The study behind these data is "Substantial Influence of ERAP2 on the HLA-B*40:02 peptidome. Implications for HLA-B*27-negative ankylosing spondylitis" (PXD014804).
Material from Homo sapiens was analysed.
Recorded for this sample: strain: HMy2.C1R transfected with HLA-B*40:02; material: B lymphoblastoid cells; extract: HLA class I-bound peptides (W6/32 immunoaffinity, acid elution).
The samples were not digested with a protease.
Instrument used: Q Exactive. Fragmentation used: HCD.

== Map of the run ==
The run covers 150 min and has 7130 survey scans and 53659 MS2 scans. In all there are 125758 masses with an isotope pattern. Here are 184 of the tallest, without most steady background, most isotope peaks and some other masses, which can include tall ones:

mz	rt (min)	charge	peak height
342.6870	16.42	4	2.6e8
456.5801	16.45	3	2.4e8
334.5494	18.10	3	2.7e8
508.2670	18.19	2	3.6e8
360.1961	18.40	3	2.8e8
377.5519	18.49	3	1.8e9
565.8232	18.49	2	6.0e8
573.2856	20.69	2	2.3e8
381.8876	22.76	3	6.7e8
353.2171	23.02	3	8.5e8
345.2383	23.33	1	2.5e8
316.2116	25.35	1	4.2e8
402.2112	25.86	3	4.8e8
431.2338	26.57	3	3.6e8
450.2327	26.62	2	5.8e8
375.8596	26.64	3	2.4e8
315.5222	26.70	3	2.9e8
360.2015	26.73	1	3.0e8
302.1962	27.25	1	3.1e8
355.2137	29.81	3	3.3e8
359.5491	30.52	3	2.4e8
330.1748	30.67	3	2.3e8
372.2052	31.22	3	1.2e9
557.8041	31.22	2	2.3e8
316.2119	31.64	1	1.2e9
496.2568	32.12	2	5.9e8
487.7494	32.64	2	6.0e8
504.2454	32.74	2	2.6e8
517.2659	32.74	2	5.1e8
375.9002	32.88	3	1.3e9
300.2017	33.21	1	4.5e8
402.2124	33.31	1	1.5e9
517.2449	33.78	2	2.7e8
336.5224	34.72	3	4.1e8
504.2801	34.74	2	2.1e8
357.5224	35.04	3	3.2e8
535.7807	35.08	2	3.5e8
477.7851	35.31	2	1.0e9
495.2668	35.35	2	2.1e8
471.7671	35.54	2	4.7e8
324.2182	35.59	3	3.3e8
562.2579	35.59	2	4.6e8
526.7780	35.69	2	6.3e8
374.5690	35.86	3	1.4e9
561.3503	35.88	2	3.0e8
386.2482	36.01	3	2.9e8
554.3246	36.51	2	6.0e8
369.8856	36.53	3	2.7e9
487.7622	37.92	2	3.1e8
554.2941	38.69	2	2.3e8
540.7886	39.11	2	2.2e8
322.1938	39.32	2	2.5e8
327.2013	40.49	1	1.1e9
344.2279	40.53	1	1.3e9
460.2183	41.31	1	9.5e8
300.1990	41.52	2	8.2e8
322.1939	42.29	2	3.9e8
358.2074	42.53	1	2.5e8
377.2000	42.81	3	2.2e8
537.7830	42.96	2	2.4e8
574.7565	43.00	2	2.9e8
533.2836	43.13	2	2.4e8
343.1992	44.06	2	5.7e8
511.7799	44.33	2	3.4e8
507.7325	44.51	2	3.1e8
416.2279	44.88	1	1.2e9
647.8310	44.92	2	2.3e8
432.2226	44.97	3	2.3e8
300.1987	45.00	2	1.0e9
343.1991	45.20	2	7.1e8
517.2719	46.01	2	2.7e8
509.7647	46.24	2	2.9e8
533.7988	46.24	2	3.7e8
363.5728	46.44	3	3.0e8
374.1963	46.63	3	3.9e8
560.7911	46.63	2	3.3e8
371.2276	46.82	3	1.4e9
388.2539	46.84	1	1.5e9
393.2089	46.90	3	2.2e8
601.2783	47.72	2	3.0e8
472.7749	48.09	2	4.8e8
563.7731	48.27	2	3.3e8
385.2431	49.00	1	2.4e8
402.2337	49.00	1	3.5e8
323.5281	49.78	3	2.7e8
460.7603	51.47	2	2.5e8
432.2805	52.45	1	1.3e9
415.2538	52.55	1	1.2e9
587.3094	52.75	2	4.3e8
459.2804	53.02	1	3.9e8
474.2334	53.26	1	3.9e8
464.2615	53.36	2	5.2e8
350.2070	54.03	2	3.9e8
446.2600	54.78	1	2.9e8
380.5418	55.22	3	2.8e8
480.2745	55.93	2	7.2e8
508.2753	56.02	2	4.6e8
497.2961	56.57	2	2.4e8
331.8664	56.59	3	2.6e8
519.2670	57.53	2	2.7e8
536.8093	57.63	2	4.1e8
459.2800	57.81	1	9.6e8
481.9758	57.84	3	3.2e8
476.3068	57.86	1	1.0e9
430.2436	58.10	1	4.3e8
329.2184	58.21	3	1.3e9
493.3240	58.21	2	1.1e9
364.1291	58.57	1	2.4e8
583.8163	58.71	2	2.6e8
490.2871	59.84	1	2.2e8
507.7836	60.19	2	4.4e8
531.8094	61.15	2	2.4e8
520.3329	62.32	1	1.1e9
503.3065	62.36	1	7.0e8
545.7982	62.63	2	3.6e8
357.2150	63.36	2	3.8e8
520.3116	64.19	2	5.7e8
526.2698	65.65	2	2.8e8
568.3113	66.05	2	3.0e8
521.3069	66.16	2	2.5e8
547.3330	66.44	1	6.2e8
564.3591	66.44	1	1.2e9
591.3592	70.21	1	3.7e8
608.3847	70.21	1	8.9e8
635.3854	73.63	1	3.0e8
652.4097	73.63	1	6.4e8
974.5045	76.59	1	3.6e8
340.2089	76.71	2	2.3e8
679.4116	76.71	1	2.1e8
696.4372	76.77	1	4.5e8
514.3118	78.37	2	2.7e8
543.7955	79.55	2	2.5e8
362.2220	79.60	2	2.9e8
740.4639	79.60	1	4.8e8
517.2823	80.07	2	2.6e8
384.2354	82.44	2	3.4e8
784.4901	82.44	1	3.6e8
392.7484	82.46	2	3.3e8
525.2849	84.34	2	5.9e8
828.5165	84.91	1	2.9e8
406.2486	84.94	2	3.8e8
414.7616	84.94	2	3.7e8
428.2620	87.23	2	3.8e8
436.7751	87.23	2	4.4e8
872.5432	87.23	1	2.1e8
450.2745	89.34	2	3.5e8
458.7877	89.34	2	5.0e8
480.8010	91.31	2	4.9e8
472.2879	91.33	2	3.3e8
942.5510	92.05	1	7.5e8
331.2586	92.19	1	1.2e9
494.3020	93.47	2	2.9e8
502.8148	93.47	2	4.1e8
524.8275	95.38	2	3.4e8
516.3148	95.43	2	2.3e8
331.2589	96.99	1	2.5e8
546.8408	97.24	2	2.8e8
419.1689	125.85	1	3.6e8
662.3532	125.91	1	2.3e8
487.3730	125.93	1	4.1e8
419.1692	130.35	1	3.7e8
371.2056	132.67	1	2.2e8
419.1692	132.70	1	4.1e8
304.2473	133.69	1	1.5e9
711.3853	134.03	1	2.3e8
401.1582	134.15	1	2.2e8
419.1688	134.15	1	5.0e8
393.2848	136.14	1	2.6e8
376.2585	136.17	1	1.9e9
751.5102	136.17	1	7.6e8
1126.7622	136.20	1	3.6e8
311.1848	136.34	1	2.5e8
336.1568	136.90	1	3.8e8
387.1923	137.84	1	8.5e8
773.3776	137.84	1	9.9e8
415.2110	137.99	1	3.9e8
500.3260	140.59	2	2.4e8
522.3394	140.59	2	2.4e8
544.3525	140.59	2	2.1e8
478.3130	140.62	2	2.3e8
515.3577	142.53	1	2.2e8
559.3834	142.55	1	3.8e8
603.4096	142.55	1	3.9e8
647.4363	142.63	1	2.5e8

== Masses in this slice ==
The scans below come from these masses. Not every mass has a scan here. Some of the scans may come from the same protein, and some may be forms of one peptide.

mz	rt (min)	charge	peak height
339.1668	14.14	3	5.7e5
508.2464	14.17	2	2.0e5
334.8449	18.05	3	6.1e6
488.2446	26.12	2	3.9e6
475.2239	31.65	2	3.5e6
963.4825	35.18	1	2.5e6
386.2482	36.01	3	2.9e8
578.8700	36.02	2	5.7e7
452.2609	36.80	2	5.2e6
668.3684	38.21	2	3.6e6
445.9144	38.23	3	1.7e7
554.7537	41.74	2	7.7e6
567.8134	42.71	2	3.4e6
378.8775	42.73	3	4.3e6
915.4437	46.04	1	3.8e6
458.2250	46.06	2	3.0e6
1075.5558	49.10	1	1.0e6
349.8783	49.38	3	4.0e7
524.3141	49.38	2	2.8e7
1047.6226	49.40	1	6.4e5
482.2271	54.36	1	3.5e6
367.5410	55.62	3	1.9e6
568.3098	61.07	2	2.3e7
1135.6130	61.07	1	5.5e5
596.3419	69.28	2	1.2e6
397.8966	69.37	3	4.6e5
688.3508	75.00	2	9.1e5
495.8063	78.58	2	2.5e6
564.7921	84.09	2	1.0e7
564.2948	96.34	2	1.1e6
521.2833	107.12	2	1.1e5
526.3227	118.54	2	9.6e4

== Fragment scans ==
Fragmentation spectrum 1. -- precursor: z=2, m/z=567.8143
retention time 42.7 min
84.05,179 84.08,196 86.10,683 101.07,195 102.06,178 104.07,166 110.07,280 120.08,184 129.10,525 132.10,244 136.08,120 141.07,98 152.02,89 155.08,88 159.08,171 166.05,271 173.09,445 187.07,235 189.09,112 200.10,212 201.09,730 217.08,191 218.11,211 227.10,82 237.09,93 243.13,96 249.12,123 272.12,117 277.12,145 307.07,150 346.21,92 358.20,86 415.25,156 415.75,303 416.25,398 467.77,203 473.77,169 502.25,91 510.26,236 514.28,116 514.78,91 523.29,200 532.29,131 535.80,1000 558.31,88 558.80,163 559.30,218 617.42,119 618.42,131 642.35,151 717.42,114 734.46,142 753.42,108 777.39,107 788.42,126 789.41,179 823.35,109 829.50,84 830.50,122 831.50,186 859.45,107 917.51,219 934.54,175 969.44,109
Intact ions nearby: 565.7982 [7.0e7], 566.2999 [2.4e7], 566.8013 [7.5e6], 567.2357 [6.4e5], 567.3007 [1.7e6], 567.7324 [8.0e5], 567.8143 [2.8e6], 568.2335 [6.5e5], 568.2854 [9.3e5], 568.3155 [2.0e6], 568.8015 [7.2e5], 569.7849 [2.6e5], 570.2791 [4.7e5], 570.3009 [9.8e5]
Assigned peaks: 201.09 [b2]; 86.10 [Imm-L/I]; 173.09 [a2]; 917.51 [b8]; 559.30 [precursor-NH3^2]; 200.10 [y2-H2O]; 218.11 [y2]; 467.77 [y8^2]; 523.29 [b9^2]; 120.08 [Imm-F]; 789.41 [b7]; 934.54 [y8]; 558.80 [precursor-H2O^2]; 642.35 [b6]; 734.46 [y6]; 532.29 [y9^2]; 272.12 [b3]; 514.28 [b9-H2O^2]; 717.42 [y6-NH3]; 346.21 [y3]; 514.78 [b9-NH3^2]
Sequence: AEAEKLFKQA - very strong, 99%

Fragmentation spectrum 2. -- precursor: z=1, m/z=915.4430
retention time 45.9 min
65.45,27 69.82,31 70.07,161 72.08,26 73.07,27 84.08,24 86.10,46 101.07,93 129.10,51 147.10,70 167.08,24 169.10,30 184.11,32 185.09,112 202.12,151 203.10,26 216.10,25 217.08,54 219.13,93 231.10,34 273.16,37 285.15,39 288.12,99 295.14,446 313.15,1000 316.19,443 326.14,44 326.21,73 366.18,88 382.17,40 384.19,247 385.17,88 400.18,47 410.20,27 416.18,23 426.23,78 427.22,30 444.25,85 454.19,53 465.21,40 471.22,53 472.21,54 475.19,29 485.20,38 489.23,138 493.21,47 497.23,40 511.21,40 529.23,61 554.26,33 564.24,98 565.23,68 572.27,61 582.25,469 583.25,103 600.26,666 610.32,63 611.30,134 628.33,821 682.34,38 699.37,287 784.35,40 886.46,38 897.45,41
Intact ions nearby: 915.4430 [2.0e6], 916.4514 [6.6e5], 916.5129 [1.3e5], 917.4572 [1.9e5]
Assigned peaks: 313.15 [internal PSQ]; 628.33 [y6]; 600.26 [b6]; 582.25 [b6-H2O]; 295.14 [internal PSQ-H2O]; 316.19 [y3]; 699.37 [y7]; 384.19 [internal APSQ]; 70.07 [Imm-P]; 611.30 [y6-NH3]; 185.09 [internal PS]; 288.12 [b3]; 219.13 [y2]; 101.07 [Imm-Q]; 385.17 [b4]; 444.25 [y4]; 426.23 [y4-H2O]; 610.32 [y6-H2O]; 572.27 [a6]; 217.08 [b2]; 472.21 [b5]; 454.19 [b5-H2O]; 400.18 [internal SQPS]; 86.10 [Imm-L/I]; 497.23 [internal PSQPS]; 784.35 [b8]; 682.34 [y7-NH3]; 169.10 [internal AP]; 427.22 [y4-NH3]; 410.20 [internal PSQP]; 216.10 [internal SQ]; 167.08 [internal PS-H2O]
Sequence: SEAPSQPSL - very strong, 99%

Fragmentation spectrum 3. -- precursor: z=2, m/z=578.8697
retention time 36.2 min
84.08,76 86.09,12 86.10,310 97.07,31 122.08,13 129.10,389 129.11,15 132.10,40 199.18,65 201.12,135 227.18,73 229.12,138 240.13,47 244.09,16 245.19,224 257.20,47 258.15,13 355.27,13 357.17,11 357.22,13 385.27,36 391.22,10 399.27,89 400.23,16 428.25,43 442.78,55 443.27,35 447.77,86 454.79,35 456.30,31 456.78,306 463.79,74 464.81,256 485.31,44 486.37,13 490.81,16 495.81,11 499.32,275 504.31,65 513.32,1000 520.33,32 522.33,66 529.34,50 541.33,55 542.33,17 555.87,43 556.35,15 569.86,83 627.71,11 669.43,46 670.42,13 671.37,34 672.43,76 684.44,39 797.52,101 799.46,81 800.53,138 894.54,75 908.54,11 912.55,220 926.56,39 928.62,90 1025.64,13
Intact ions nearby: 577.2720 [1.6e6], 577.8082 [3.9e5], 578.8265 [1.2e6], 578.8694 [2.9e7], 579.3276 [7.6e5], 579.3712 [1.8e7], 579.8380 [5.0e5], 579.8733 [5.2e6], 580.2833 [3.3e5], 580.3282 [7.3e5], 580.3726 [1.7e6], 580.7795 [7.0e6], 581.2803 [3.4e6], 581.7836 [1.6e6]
Assigned peaks: 513.32 [b9^2]; 86.10 [Imm-L/I]; 456.78 [b8^2]; 464.81 [y8^2]; 245.19 [y2]; 912.55 [b8]; 800.53 [y7]; 229.12 [b2]; 201.12 [a2]; 928.62 [y8]; 447.77 [b8-H2O^2]; 569.86 [precursor-H2O^2]; 799.46 [b7]; 672.43 [y6]; 84.08 [Imm-K-NH3]; 894.54 [b8-H2O]; 227.18 [y2-H2O]; 504.31 [b9-H2O^2]; 529.34 [y9^2]; 240.13 [internal EK-H2O]; 257.20 [internal KK]; 485.31 [b4]; 428.25 [internal GEKL]; 132.10 [y1]; 671.37 [b6]; 520.33 [y9-H2O^2]; 456.30 [y8-NH3^2]; 542.33 [b5]; 400.23 [b7^2]; 1025.64 [b9]; 486.37 [y4]; 355.27 [internal KLI]; 357.22 [b3]; 258.15 [internal EK]
Sequence: VEKKGEKLIL - very strong, 99%

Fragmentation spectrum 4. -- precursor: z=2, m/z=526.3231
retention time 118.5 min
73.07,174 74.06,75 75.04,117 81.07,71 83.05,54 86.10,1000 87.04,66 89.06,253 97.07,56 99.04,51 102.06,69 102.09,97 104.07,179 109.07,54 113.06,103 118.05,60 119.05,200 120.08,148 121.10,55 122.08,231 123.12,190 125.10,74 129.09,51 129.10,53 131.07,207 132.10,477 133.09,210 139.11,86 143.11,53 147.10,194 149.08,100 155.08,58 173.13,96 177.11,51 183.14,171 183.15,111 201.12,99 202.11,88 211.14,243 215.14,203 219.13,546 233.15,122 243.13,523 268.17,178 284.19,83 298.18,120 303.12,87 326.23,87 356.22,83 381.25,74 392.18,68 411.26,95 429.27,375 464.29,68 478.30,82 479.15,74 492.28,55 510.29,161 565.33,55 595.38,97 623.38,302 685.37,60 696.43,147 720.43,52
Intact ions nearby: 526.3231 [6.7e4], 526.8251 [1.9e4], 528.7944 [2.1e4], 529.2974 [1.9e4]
Assigned peaks: 86.10 [Imm-L/I]; 219.13 [y2]; 243.13 [b2]; 132.10 [y1]; 429.27 [y4]; 623.38 [b6]; 211.14 [internal LP]; 215.14 [a2]; 268.17 [internal LPG]; 510.29 [b5]; 696.43 [y7]; 298.18 [internal PLS]; 201.12 [y2-H2O]; 595.38 [a6]; 411.26 [y4-H2O]; 356.22 [b3]; 478.30 [internal PGLPL]; 381.25 [internal LPGL]; 102.06 [Imm-E]; 155.08 [internal PG]; 492.28 [b5-H2O]; 565.33 [internal PGLPLS]; 720.43 [b7]
Sequence: LELPGLPLSL - very strong, 99%

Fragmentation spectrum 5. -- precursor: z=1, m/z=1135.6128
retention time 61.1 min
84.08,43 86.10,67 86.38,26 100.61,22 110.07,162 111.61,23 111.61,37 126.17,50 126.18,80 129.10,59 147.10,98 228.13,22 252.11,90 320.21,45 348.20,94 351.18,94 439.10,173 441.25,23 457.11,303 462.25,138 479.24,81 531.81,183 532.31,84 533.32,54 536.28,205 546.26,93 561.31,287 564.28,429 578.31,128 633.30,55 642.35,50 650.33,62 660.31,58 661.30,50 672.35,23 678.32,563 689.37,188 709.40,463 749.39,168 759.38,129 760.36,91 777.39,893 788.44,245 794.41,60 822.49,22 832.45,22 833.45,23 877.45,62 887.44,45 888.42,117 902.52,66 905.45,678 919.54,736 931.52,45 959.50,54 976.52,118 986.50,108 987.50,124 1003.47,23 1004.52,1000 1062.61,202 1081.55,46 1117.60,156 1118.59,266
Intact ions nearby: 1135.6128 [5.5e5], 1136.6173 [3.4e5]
Assigned peaks: 1004.52 [b9]; 777.39 [b7]; 919.54 [y8]; 905.45 [b8]; 678.32 [b6]; 709.40 [y6]; 564.28 [b5]; 561.31 [internal PLHNV]; 1118.59 [precursor-NH3]; 536.28 [a5]; 689.37 [internal PLHNVQ]; 749.39 [a7]; 110.07 [Imm-H]; 1117.60 [precursor-H2O]; 462.25 [internal PLHN]; 759.38 [b7-H2O]; 987.50 [b9-NH3]; 976.52 [a9]; 888.42 [b8-NH3]; 986.50 [b9-H2O]; 351.18 [internal HNV]; 348.20 [internal PLH]; 546.26 [b5-H2O]; 760.36 [b7-NH3]; 252.11 [internal HN]; 479.24 [internal HNVQ]; 86.10 [Imm-L/I]; 902.52 [y8-NH3]; 650.33 [a6]; 877.45 [a8]; 660.31 [b6-H2O]; 661.30 [b6-NH3]; 887.44 [b8-H2O]; 441.25 [internal NVQV]; 228.13 [internal VQ]; 822.49 [y7]
Sequence: SEPLHNVQVL - very strong, 99%

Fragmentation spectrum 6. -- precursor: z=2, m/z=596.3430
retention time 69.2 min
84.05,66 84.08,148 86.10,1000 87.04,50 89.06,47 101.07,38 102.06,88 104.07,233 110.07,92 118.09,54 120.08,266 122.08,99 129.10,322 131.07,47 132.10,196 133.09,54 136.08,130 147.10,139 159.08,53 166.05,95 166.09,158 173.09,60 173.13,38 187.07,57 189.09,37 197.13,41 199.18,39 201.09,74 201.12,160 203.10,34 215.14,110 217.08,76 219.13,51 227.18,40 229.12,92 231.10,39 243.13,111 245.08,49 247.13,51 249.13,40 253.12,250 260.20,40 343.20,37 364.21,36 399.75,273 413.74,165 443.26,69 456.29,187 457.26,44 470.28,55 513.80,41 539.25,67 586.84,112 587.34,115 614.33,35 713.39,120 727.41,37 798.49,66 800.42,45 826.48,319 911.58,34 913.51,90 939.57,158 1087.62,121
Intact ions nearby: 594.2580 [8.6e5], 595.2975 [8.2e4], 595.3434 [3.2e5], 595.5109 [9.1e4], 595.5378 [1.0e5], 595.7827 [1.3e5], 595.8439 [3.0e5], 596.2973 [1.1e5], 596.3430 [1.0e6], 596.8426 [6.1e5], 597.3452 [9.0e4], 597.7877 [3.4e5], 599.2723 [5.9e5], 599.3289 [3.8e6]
Assigned peaks: 86.10 [Imm-L/I]; 826.48 [b7]; 120.08 [Imm-F]; 253.12 [y2]; 413.74 [b7^2]; 939.57 [b8]; 166.09 [y1]; 84.08 [Imm-K-NH3]; 713.39 [b6]; 587.34 [precursor-H2O^2]; 102.06 [Imm-E]; 84.05 [Imm-E-H2O]; 798.49 [a7]; 470.28 [b8^2]; 513.80 [b9^2]; 614.33 [b5]
Sequence: REKEAVILSF - very strong, 98%

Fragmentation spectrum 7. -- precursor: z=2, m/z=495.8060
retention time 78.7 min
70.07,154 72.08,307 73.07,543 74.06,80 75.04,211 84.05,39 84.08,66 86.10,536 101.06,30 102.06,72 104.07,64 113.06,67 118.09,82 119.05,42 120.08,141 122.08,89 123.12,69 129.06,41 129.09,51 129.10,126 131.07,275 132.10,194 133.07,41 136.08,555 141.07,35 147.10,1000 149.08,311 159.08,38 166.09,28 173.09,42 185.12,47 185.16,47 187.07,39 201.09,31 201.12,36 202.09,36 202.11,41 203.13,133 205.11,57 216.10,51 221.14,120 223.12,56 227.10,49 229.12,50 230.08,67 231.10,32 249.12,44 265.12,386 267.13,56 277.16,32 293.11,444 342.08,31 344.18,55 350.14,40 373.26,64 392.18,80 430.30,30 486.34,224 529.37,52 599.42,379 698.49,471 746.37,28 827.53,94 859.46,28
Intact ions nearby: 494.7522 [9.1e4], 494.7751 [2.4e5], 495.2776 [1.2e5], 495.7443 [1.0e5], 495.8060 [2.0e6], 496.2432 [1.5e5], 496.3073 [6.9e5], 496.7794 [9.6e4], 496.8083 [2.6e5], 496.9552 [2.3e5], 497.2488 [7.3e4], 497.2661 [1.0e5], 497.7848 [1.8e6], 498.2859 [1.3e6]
Assigned peaks: 136.08 [Imm-Y]; 86.10 [Imm-L/I]; 698.49 [y6]; 293.11 [b2]; 265.12 [a2]; 599.42 [y5]; 72.08 [Imm-V]; 486.34 [y4]; 827.53 [y7]; 118.09 [y1]; 392.18 [b3]; 102.06 [Imm-E]; 373.26 [y3]; 229.12 [internal EV]; 84.05 [Imm-E-H2O]; 201.12 [internal EV-CO]
Sequence: YEVIIVRV - strong, 90%

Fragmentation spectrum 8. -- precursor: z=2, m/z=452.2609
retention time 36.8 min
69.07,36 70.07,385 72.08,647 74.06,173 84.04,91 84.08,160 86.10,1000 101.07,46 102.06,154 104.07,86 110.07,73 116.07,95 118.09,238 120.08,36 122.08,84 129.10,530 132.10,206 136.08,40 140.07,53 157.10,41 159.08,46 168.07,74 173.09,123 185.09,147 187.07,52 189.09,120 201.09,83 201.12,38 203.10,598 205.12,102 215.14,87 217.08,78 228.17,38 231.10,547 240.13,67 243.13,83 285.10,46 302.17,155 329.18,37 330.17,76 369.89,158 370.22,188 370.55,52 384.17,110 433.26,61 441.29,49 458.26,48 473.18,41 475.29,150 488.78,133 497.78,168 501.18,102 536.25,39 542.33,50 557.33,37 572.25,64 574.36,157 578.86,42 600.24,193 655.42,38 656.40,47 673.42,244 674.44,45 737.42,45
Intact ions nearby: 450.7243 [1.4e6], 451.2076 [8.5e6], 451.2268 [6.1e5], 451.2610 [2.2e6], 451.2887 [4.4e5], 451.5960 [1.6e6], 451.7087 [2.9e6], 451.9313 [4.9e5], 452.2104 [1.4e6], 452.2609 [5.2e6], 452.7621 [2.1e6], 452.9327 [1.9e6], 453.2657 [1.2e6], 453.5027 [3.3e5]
Assigned peaks: 86.10 [Imm-L/I]; 72.08 [Imm-V]; 203.10 [a2]; 231.10 [b2]; 673.42 [y6]; 132.10 [y1]; 74.06 [a1]; 84.08 [Imm-K-NH3]; 574.36 [y5]; 302.17 [a3]; 102.06 [Imm-E]; 475.29 [y4]; 84.04 [Imm-E-H2O]; 215.14 [y2-H2O]; 330.17 [b3]; 441.29 [internal VVKN]; 458.26 [y4-NH3]; 656.40 [y6-NH3]; 655.42 [y6-H2O]; 228.17 [internal VK]; 557.33 [b5]; 329.18 [y3-H2O]
Sequence: TEVVKNTL - very strong, 99%

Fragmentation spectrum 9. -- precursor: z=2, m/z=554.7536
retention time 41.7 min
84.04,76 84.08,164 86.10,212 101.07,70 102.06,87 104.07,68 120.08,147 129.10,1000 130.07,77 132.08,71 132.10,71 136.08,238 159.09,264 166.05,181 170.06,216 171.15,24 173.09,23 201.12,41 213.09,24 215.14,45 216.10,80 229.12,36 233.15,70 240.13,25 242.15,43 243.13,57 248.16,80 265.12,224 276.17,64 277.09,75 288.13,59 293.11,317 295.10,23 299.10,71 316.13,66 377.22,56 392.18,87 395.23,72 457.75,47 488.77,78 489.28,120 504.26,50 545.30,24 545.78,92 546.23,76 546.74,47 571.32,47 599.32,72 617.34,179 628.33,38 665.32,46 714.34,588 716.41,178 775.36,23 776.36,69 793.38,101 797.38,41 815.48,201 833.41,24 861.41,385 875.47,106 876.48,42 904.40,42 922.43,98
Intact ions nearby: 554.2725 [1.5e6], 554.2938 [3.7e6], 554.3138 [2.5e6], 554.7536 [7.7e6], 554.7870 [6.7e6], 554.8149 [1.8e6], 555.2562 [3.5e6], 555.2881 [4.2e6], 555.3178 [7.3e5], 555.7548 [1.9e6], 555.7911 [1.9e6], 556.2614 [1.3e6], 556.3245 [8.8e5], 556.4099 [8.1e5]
Assigned peaks: 159.09 [Imm-W]; 86.10 [Imm-L/I]; 166.05 [y1]; 84.08 [Imm-K-NH3]; 793.38 [y6]; 922.43 [y7]; 102.06 [Imm-E]; 84.04 [Imm-E-H2O]; 277.09 [y2-H2O]; 101.07 [Imm-Q]; 316.13 [b2]; 288.13 [a2]; 665.32 [y5]; 904.40 [y7-H2O]; 797.38 [b6-NH3]; 295.10 [y2]; 775.36 [y6-H2O]
Sequence: WEQKLEEM[Oxidation] - very strong, 99%

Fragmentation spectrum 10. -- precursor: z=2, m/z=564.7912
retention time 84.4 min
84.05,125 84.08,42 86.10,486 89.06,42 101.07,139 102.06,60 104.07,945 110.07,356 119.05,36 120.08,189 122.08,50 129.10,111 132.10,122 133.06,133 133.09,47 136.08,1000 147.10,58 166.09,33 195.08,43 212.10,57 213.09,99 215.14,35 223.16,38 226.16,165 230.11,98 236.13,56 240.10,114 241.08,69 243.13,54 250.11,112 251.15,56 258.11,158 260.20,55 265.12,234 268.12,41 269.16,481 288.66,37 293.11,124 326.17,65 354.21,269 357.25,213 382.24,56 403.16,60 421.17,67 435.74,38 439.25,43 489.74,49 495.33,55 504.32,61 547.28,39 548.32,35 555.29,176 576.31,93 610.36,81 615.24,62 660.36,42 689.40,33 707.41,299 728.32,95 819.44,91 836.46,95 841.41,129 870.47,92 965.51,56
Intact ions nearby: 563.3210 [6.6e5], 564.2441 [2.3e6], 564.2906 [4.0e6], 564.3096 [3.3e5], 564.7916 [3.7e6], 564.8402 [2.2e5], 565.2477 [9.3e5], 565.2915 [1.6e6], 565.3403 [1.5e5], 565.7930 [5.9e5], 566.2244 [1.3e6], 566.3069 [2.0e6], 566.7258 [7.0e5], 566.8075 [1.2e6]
Assigned peaks: 136.08 [Imm-Y]; 86.10 [Imm-L/I]; 265.12 [a2]; 357.25 [y3]; 120.08 [Imm-F]; 101.07 [Imm-Q]; 84.05 [Imm-E-H2O]; 293.11 [b2]; 132.10 [y1]; 836.46 [y7]; 819.44 [y7-NH3]; 421.17 [b3]; 504.32 [y4]; 102.06 [Imm-E]; 403.16 [b3-H2O]; 965.51 [y8]; 260.20 [y2]; 84.08 [Imm-K-NH3]
Sequence: YEQGFFPKL - very strong, 99%
Probable co-eluting peptide: QEYPDLIHI, 2+, precursor 564.29. Ions: 258.11 [b2]; 269.16 [y2]; 382.24 [y3]; 495.33 [y4]; 610.36 [y5]; 707.41 [y6]; 870.47 [y7]

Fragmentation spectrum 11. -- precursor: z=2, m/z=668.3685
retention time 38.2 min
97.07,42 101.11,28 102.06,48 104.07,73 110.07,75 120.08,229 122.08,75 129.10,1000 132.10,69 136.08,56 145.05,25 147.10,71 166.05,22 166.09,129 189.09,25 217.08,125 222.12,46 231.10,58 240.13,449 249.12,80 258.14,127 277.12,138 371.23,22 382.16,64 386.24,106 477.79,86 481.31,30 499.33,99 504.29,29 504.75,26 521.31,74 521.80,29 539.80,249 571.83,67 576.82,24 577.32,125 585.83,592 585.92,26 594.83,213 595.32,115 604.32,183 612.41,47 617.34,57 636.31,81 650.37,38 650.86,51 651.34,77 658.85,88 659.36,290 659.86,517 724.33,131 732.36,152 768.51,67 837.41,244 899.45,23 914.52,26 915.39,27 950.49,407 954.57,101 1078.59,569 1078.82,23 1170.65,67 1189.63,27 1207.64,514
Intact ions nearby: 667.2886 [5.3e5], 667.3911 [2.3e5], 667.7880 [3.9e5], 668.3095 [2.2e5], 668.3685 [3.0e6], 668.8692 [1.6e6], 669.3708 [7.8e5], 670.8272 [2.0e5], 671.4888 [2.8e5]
Assigned peaks: 585.83 [b10^2]; 1078.59 [y9]; 659.86 [precursor-NH3^2]; 1207.64 [y10]; 240.13 [b2-H2O]; 950.49 [y8]; 659.36 [precursor-H2O^2]; 539.80 [y9^2]; 837.41 [y7]; 120.08 [Imm-F]; 604.32 [y10^2]; 277.12 [y2-H2O]; 724.33 [y6]; 166.09 [y1]; 258.14 [b2]; 217.08 [internal ES]; 577.32 [b10-NH3^2]; 595.32 [y10-H2O^2]; 386.24 [b3]; 954.57 [b8]; 499.33 [b4]; 477.79 [b8^2]; 521.31 [b9^2]; 768.51 [b6]; 1170.65 [b10]; 382.16 [y3]; 102.06 [Imm-E]; 612.41 [b5]; 481.31 [b4-H2O]; 101.11 [a1]; 1189.63 [y10-H2O]; 189.09 [internal ES-CO]; 576.82 [b10-H2O^2]; 371.23 [internal EKL]
Sequence: KEKLIRGESEF - very strong, 99%

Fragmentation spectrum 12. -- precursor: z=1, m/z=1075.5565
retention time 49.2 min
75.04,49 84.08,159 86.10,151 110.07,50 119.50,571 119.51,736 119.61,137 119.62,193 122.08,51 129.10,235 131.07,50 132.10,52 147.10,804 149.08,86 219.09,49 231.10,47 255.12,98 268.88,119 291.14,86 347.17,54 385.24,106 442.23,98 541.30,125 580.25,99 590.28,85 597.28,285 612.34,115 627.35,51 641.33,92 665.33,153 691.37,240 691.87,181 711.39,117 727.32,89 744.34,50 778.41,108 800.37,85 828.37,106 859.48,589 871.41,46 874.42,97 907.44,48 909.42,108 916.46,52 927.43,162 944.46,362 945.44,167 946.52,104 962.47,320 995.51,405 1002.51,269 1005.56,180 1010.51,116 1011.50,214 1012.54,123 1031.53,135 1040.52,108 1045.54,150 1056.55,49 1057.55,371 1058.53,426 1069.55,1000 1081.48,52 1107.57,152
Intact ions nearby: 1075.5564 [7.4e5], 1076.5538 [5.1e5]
Assigned peaks: 859.48 [y7]; 1058.53 [precursor-NH3]; 1057.55 [precursor-H2O]; 944.46 [b8]; 597.28 [b5]; 927.43 [b8-NH3]; 86.10 [Imm-L/I]; 828.37 [b7-NH3]; 580.25 [b5-NH3]; 727.32 [b6-NH3]; 132.10 [y1]; 916.46 [a8]; 110.07 [Imm-H]; 744.34 [b6]
Sequence: SESHRFTVL - very strong, 98%

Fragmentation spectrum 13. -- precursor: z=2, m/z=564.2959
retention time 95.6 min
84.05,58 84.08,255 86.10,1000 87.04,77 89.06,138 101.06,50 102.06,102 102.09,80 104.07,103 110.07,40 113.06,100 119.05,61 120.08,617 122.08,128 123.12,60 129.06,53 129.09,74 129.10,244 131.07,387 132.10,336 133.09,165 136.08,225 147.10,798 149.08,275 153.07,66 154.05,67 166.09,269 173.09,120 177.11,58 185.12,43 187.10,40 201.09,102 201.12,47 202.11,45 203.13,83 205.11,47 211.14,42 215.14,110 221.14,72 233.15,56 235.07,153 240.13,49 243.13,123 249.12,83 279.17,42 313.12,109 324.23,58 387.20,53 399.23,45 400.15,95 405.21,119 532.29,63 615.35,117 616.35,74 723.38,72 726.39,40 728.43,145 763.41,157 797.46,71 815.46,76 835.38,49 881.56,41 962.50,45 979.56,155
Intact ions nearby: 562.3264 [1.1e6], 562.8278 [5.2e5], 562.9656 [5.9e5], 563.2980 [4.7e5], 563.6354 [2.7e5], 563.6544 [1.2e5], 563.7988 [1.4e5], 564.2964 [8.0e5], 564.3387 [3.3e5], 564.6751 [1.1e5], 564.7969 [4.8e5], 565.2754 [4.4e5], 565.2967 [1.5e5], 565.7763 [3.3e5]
Assigned peaks: 86.10 [Imm-L/I]; 120.08 [Imm-F]; 166.09 [y1]; 84.08 [Imm-K-NH3]; 728.43 [b6]; 405.21 [b3]; 615.35 [b5]; 313.12 [y2]; 102.06 [Imm-E]; 400.15 [y3]; 249.12 [y2-CH4SO]; 723.38 [y6]; 797.46 [b7-H2O]; 532.29 [precursor-CH4SO^2]; 324.23 [internal PLL]; 84.05 [Imm-E-H2O]; 387.20 [b3-H2O]; 240.13 [b2-H2O]; 962.50 [b8]; 399.23 [b7-H2O^2]
Sequence: KEFPLLSM[Oxidation]F - very strong, 99%

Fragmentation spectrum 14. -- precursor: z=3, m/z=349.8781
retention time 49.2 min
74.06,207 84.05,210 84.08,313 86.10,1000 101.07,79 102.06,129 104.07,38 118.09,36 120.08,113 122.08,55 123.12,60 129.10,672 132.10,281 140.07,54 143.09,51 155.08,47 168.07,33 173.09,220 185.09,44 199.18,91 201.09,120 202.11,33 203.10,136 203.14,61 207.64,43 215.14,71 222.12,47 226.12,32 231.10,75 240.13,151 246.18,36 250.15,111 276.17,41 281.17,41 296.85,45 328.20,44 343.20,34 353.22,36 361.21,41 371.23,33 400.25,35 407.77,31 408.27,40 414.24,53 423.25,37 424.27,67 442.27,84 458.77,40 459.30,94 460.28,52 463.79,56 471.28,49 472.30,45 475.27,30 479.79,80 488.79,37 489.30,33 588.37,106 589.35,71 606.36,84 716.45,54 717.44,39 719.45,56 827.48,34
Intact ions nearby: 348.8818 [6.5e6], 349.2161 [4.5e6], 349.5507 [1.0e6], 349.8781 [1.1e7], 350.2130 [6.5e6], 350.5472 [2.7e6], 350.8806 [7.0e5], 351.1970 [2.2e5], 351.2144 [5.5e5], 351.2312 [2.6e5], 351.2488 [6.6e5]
Assigned peaks: 86.10 [Imm-L/I]; 84.08 [Imm-K-NH3]; 132.10 [y1]; 173.09 [a2]; 84.05 [Imm-E-H2O]; 102.06 [Imm-E]; 201.09 [b2]; 120.08 [Imm-F]; 459.30 [y4]; 606.36 [y5]; 442.27 [b4]; 479.79 [y8-H2O^2]; 101.07 [Imm-Q]; 424.27 [y7^2]; 203.14 [y2]; 719.45 [y6]; 414.24 [b7-H2O^2]; 328.20 [internal KQA]; 458.77 [b8^2]; 717.44 [b6]; 423.25 [b7^2]; 488.79 [y8^2]; 353.22 [internal EKL-H2O]; 827.48 [b7-H2O]; 371.23 [internal EKL]; 475.27 [internal FKQA]
Sequence: AEKLFKQAL - very strong, 99%

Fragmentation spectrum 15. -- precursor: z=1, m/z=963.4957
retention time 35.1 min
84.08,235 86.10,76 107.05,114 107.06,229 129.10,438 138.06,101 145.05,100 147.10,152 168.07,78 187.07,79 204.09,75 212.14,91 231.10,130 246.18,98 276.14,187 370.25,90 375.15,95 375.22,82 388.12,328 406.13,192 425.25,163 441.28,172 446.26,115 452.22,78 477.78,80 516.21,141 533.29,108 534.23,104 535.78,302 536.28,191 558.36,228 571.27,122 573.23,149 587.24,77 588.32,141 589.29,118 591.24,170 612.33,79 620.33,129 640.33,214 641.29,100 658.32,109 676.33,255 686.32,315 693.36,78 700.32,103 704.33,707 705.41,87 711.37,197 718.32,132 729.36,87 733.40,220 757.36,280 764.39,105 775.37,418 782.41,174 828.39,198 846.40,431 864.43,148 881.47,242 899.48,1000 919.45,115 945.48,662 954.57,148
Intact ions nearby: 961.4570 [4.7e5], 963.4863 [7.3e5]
Assigned peaks: 945.48 [precursor-H2O]; 846.40 [b8]; 84.08 [Imm-K-NH3]; 733.40 [y7]; 718.32 [b7]; 231.10 [b2]; 620.33 [y6]; 571.27 [b6-H2O]; 589.29 [b6]; 446.26 [y4]; 533.29 [y5]; 700.32 [b7-H2O]; 246.18 [y2]; 375.15 [internal SSAE]; 375.22 [y3]; 86.10 [Imm-L/I]
Sequence: TEISSAEKV - very strong, 99%

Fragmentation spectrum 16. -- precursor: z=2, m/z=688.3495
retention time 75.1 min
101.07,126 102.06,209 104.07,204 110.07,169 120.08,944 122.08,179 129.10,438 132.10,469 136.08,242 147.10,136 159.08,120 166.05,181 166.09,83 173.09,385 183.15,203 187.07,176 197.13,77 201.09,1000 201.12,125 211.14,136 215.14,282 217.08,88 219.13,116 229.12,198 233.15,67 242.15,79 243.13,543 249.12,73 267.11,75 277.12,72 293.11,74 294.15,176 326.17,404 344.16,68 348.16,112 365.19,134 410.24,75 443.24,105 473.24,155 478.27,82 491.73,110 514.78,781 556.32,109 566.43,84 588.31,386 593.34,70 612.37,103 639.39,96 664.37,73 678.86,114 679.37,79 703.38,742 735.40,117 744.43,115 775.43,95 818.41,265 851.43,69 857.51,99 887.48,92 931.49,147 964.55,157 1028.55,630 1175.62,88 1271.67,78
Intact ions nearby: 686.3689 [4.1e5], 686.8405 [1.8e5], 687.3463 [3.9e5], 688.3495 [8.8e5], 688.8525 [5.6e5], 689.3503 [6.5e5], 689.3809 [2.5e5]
Assigned peaks: 201.09 [b2]; 120.08 [Imm-F]; 514.78 [y9^2]; 703.38 [y6]; 1028.55 [y9]; 326.17 [internal PLD]; 588.31 [y10^2]; 173.09 [a2]; 818.41 [y7]; 102.06 [Imm-E]; 183.15 [internal PL-CO]; 229.12 [internal LD]; 166.05 [y1]; 294.15 [y2]; 964.55 [y9-CH4SO]; 473.24 [internal FPLD]; 931.49 [y8]; 211.14 [internal PL]; 365.19 [y3]; 101.07 [Imm-Q]; 201.12 [internal LD-CO]; 348.16 [b3]; 639.39 [y6-CH4SO]; 1175.62 [y10]; 478.27 [y4]; 242.15 [internal QL]; 410.24 [internal PQLA]; 664.37 [internal PLDPQL]; 277.12 [y2-NH3]
Sequence: AEFPLDPQLAKM[Oxidation] - very strong, 99%

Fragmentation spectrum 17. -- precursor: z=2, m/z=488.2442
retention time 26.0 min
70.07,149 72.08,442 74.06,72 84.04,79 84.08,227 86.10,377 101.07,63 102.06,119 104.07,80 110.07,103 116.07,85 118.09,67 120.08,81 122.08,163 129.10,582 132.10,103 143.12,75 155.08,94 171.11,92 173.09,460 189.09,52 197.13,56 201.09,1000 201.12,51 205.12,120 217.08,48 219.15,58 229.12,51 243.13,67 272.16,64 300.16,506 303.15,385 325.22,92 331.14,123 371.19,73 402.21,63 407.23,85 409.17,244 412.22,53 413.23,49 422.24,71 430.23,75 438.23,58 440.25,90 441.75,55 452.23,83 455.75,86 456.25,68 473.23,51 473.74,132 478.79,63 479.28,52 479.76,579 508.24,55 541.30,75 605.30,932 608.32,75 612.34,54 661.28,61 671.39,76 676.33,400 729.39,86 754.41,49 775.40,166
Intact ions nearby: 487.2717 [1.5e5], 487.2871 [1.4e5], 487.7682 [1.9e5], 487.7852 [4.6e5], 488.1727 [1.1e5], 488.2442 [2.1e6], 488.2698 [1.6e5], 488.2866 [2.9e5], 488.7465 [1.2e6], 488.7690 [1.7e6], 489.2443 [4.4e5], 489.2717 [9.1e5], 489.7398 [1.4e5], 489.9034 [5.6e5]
Assigned peaks: 201.09 [b2]; 605.30 [y5]; 300.16 [b3]; 173.09 [a2]; 72.08 [Imm-V]; 676.33 [y6]; 303.15 [y5^2]; 409.17 [y3]; 84.08 [Imm-K-NH3]; 775.40 [y7]; 70.07 [Imm-P]; 102.06 [Imm-E]; 325.22 [internal PVK]; 171.11 [internal VA]; 440.25 [internal PVKD]; 84.04 [Imm-E-H2O]; 541.30 [y5-CH4SO]; 143.12 [internal VA-CO]; 371.19 [b4]; 272.16 [a3]; 197.13 [internal PV]; 508.24 [y4]; 612.34 [y6-CH4SO]; 229.12 [internal EV]; 201.12 [internal EV-CO]; 217.08 [y2-CH4SO]
Sequence: AEVAPVKDM[Oxidation] - very strong, 99%

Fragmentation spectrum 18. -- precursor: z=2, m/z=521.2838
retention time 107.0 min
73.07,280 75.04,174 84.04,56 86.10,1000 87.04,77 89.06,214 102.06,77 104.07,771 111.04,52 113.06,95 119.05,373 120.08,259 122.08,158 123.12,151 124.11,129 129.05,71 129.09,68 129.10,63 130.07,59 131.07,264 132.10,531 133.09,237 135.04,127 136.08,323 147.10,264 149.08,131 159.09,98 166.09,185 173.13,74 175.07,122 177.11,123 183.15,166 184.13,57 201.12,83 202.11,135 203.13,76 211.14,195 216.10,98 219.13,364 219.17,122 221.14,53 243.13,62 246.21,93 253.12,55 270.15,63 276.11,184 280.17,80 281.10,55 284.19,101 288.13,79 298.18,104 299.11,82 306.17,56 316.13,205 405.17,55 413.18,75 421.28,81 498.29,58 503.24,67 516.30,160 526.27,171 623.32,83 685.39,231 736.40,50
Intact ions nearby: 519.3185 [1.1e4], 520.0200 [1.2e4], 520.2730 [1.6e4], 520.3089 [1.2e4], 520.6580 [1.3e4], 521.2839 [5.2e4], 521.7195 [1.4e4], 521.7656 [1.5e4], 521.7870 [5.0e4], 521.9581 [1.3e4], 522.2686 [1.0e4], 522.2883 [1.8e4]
Assigned peaks: 86.10 [Imm-L/I]; 132.10 [y1]; 219.13 [y2]; 316.13 [b2]; 526.27 [b4]; 516.30 [y5]; 298.18 [internal PLS]; 159.09 [Imm-W]; 623.32 [b5]; 201.12 [y2-H2O]; 421.28 [internal PLPL]; 280.17 [internal PLS-H2O]; 102.06 [Imm-E]; 413.18 [b3]; 84.04 [Imm-E-H2O]; 306.17 [y3]; 736.40 [b6]
Sequence: WEPLPLSSL - very strong, 99%

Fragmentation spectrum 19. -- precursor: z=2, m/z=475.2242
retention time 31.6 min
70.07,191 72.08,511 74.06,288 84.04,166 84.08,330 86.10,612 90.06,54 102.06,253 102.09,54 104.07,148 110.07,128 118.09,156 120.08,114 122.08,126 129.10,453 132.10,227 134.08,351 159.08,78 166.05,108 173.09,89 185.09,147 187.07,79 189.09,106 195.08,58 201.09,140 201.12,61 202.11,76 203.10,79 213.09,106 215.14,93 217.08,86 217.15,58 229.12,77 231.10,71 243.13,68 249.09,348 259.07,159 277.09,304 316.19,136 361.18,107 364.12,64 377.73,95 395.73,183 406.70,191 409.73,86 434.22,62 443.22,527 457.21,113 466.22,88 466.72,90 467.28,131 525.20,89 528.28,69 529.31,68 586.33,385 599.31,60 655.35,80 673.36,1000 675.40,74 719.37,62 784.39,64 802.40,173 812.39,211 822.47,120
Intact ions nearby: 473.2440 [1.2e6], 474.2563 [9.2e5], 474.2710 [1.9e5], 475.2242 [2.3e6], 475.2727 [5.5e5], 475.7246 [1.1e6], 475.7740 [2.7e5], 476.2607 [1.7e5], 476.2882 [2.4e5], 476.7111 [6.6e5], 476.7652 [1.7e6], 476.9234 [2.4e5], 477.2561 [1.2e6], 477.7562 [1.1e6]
Assigned peaks: 673.36 [y7]; 86.10 [Imm-L/I]; 443.22 [precursor-CH4SO^2]; 586.33 [y6]; 249.09 [a2]; 277.09 [b2]; 102.06 [Imm-E]; 132.10 [y1]; 70.07 [Imm-P]; 802.40 [y8]; 84.04 [Imm-E-H2O]; 259.07 [b2-H2O]; 316.19 [y3]; 213.09 [b2-CH4SO]; 466.22 [precursor-H2O^2]; 655.35 [y7-H2O]; 529.31 [y5]; 364.12 [b3]; 784.39 [y8-H2O]; 201.12 [y2-H2O]
Sequence: M[Oxidation]ESGGRPSL - very strong, 99%

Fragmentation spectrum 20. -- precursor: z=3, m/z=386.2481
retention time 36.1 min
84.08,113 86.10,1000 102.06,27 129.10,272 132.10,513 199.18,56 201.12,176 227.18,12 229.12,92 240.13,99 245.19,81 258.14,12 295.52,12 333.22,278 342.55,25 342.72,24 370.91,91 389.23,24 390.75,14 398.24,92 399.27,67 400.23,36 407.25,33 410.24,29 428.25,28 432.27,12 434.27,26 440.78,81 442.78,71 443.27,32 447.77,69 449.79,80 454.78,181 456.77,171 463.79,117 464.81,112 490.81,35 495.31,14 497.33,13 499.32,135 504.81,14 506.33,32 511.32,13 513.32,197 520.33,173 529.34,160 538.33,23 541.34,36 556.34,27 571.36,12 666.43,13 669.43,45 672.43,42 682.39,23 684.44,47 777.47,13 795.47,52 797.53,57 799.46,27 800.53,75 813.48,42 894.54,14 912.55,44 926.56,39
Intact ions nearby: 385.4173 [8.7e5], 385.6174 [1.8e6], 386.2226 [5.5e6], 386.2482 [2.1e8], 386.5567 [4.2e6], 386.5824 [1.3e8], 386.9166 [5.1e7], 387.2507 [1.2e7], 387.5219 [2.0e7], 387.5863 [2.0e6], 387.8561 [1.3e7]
Same neutral mass as scan 3, at another charge and at about the same time. The peaks in common include scan 3's b8^2, b9^2, y1, y2, y6, y7, y8^2 and y9^2.
Assigned peaks: 86.10 [Imm-L/I]; 132.10 [y1]; 513.32 [b9^2]; 201.12 [a2]; 520.33 [y9-H2O^2]; 456.77 [b8^2]; 529.34 [y9^2]; 84.08 [Imm-K-NH3]; 464.81 [y8^2]; 240.13 [internal EK-H2O]; 229.12 [b2]; 245.19 [y2]; 800.53 [y7]; 447.77 [b8-H2O^2]; 912.55 [b8]; 672.43 [y6]; 400.23 [b7^2]; 428.25 [internal GEKL]; 102.06 [Imm-E]; 799.46 [b7]; 894.54 [b8-H2O]; 504.81 [b9-NH3^2]; 258.14 [internal EK]; 227.18 [y2-H2O]
Sequence: VEKKGEKLIL - very strong, 99%

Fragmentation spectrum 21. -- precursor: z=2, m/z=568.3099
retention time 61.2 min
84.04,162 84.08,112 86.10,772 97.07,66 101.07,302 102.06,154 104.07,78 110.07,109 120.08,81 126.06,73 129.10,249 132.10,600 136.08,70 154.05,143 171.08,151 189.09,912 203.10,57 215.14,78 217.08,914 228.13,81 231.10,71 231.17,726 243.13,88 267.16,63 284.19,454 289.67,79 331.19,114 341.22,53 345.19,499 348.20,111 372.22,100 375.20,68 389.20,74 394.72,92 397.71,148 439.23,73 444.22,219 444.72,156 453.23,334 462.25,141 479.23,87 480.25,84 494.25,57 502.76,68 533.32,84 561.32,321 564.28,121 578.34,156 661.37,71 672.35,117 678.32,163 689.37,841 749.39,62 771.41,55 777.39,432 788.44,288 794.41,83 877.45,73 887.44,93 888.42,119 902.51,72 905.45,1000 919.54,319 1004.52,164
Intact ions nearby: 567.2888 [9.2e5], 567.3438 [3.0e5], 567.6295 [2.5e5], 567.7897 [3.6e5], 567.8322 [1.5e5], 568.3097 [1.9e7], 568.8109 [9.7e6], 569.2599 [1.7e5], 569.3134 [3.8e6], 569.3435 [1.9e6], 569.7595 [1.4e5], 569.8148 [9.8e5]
The same neutral mass as scan 5, at another charge and at about the same time. The peaks in common include that scan's b5, b6, b7, b8, b9 and y8.
Assigned peaks: 905.45 [b8]; 217.08 [b2]; 189.09 [a2]; 689.37 [internal PLHNVQ]; 86.10 [Imm-L/I]; 231.17 [y2]; 132.10 [y1]; 777.39 [b7]; 453.23 [b8^2]; 561.32 [internal PLHNV]; 919.54 [y8]; 101.07 [Imm-Q]; 444.22 [b8-H2O^2]; 1004.52 [b9]; 678.32 [b6]; 84.04 [Imm-E-H2O]; 444.72 [b8-NH3^2]; 102.06 [Imm-E]; 462.25 [internal PLHN]; 564.28 [b5]; 888.42 [b8-NH3]; 348.20 [internal PLH]; 110.07 [Imm-H]; 887.44 [b8-H2O]; 479.23 [internal HNVQ]; 228.13 [internal VQ]; 389.20 [b7^2]; 877.45 [a8]; 902.51 [y8-NH3]; 502.76 [b9^2]; 749.39 [a7]; 494.25 [b9-NH3^2]; 341.22 [y3-H2O]
Sequence: SEPLHNVQVL - very strong, 99%

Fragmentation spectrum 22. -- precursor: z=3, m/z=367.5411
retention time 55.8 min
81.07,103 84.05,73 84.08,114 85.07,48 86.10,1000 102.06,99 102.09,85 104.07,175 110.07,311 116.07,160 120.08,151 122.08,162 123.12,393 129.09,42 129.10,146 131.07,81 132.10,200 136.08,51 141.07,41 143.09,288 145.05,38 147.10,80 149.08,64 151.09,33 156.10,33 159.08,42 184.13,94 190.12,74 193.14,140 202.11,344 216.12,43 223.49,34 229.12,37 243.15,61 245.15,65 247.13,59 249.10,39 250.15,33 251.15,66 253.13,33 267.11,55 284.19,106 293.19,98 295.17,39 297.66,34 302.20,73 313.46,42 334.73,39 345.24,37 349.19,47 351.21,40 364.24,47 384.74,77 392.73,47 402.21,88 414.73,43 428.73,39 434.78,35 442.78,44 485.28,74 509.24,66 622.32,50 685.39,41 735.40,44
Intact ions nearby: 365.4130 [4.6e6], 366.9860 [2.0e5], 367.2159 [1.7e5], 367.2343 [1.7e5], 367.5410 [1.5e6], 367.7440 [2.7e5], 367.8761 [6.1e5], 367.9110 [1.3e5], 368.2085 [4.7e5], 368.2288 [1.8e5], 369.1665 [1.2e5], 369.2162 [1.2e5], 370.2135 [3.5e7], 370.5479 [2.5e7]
Assigned peaks: 86.10 [Imm-L/I]; 110.07 [Imm-H]; 116.07 [y1]; 102.06 [Imm-E]; 84.05 [Imm-E-H2O]; 509.24 [b4]; 622.32 [b5]; 364.24 [internal LLH]; 735.40 [b6]; 253.13 [y2]
Sequence: LEHEILLHP - very strong, 98%

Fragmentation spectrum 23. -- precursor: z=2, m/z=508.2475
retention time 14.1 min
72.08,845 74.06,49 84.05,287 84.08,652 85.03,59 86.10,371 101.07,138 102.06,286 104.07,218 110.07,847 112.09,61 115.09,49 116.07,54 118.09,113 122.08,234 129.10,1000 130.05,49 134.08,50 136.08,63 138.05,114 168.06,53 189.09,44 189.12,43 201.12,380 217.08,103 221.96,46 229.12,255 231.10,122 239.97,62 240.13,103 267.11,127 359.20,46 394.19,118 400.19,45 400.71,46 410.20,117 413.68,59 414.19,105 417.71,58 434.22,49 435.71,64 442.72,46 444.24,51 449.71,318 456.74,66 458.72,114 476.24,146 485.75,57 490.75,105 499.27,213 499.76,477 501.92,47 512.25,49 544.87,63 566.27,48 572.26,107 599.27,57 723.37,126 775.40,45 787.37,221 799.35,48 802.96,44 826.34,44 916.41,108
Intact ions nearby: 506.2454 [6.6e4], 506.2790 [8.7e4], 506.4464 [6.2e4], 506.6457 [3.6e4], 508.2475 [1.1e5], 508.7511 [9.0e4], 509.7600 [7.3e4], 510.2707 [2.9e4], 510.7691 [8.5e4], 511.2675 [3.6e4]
Assigned peaks: 110.07 [Imm-H]; 72.08 [Imm-V]; 84.08 [Imm-K-NH3]; 201.12 [a2]; 449.71 [b8^2]; 84.05 [Imm-E-H2O]; 102.06 [Imm-E]; 229.12 [b2]; 787.37 [y7]; 394.19 [y7^2]; 458.72 [y8^2]; 118.09 [y1]; 916.41 [y8]; 414.19 [b7^2]; 512.25 [y5]; 189.12 [y2]
Sequence: VEKM[Oxidation]GHEAV - very strong, 98%

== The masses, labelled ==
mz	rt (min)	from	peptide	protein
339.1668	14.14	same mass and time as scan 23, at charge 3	VEKM[Oxidation]GHEAV	DENND5B
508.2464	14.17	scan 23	VEKM[Oxidation]GHEAV	DENND5B
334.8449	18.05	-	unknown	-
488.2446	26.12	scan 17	AEVAPVKDM[Oxidation]	MAP4
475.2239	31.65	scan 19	M[Oxidation]ESGGRPSL	MUL1
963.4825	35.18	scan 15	TEISSAEKV	MAP4
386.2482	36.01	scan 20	VEKKGEKLIL	ATXN10
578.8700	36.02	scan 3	VEKKGEKLIL	ATXN10
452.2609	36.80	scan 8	TEVVKNTL	CPNE8 (or a close relative)
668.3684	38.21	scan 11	KEKLIRGESEF	BUB1
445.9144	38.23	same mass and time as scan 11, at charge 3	KEKLIRGESEF	BUB1
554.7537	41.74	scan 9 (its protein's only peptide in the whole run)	WEQKLEEM[Oxidation]	CDC37 (rests on one peptide)
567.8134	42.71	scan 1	AEAEKLFKQA	ST7
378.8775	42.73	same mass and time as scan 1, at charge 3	AEAEKLFKQA	ST7
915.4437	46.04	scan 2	SEAPSQPSL	IGHMBP2
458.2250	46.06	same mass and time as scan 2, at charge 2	SEAPSQPSL	IGHMBP2
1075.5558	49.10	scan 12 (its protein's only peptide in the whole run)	SESHRFTVL	MTMR6 (rests on one peptide)
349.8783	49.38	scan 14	AEKLFKQAL	ST7
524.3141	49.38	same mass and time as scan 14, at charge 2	AEKLFKQAL	ST7
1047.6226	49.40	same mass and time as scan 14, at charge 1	AEKLFKQAL	ST7
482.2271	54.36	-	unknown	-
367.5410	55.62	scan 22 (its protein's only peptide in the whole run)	LEHEILLHP	POLR2G (rests on one peptide)
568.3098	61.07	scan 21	SEPLHNVQVL	BUB1
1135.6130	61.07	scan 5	SEPLHNVQVL	BUB1
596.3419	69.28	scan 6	REKEAVILSF	IGHMBP2
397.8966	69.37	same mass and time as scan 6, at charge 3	REKEAVILSF	IGHMBP2
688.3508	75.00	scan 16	AEFPLDPQLAKM[Oxidation]	DHX15
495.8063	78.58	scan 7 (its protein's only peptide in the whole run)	YEVIIVRV	BACE1 (rests on one peptide)
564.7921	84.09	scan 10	YEQGFFPKL	DENND5B
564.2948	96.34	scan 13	KEFPLLSM[Oxidation]F	ST7
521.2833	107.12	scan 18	WEPLPLSSL	MAP3K14
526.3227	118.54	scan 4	LELPGLPLSL	WNK1

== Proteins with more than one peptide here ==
- Scans 1, 13 and 14: 3 peptides of Suppressor of tumorigenicity 7 protein (ST7, Q9NRC1). These scans cover residues 254-264 and 324-332 of its 585 residues.
- Scans 2 and 6: 2 peptides of DNA-binding protein SMUBP-2 (IGHMBP2, P38935). These scans cover residues 570-579 and 704-712 of its 993 residues.
- Scans 5, 11 and 21: 2 peptides of Mitotic checkpoint serine/threonine-protein kinase BUB1 (BUB1, O43683). These scans cover residues 159-168 and 239-249 of its 1085 residues.
- Scans 10 and 23: 2 peptides of DENN domain-containing protein 5B (DENND5B, Q6ZUT9). These scans cover residues 650-658 and 752-760 of its 1274 residues.
- Scans 15 and 17: 2 peptides of Microtubule-associated protein 4 (MAP4, P27816). These scans cover residues 428-436 and 470-478 of its 1152 residues.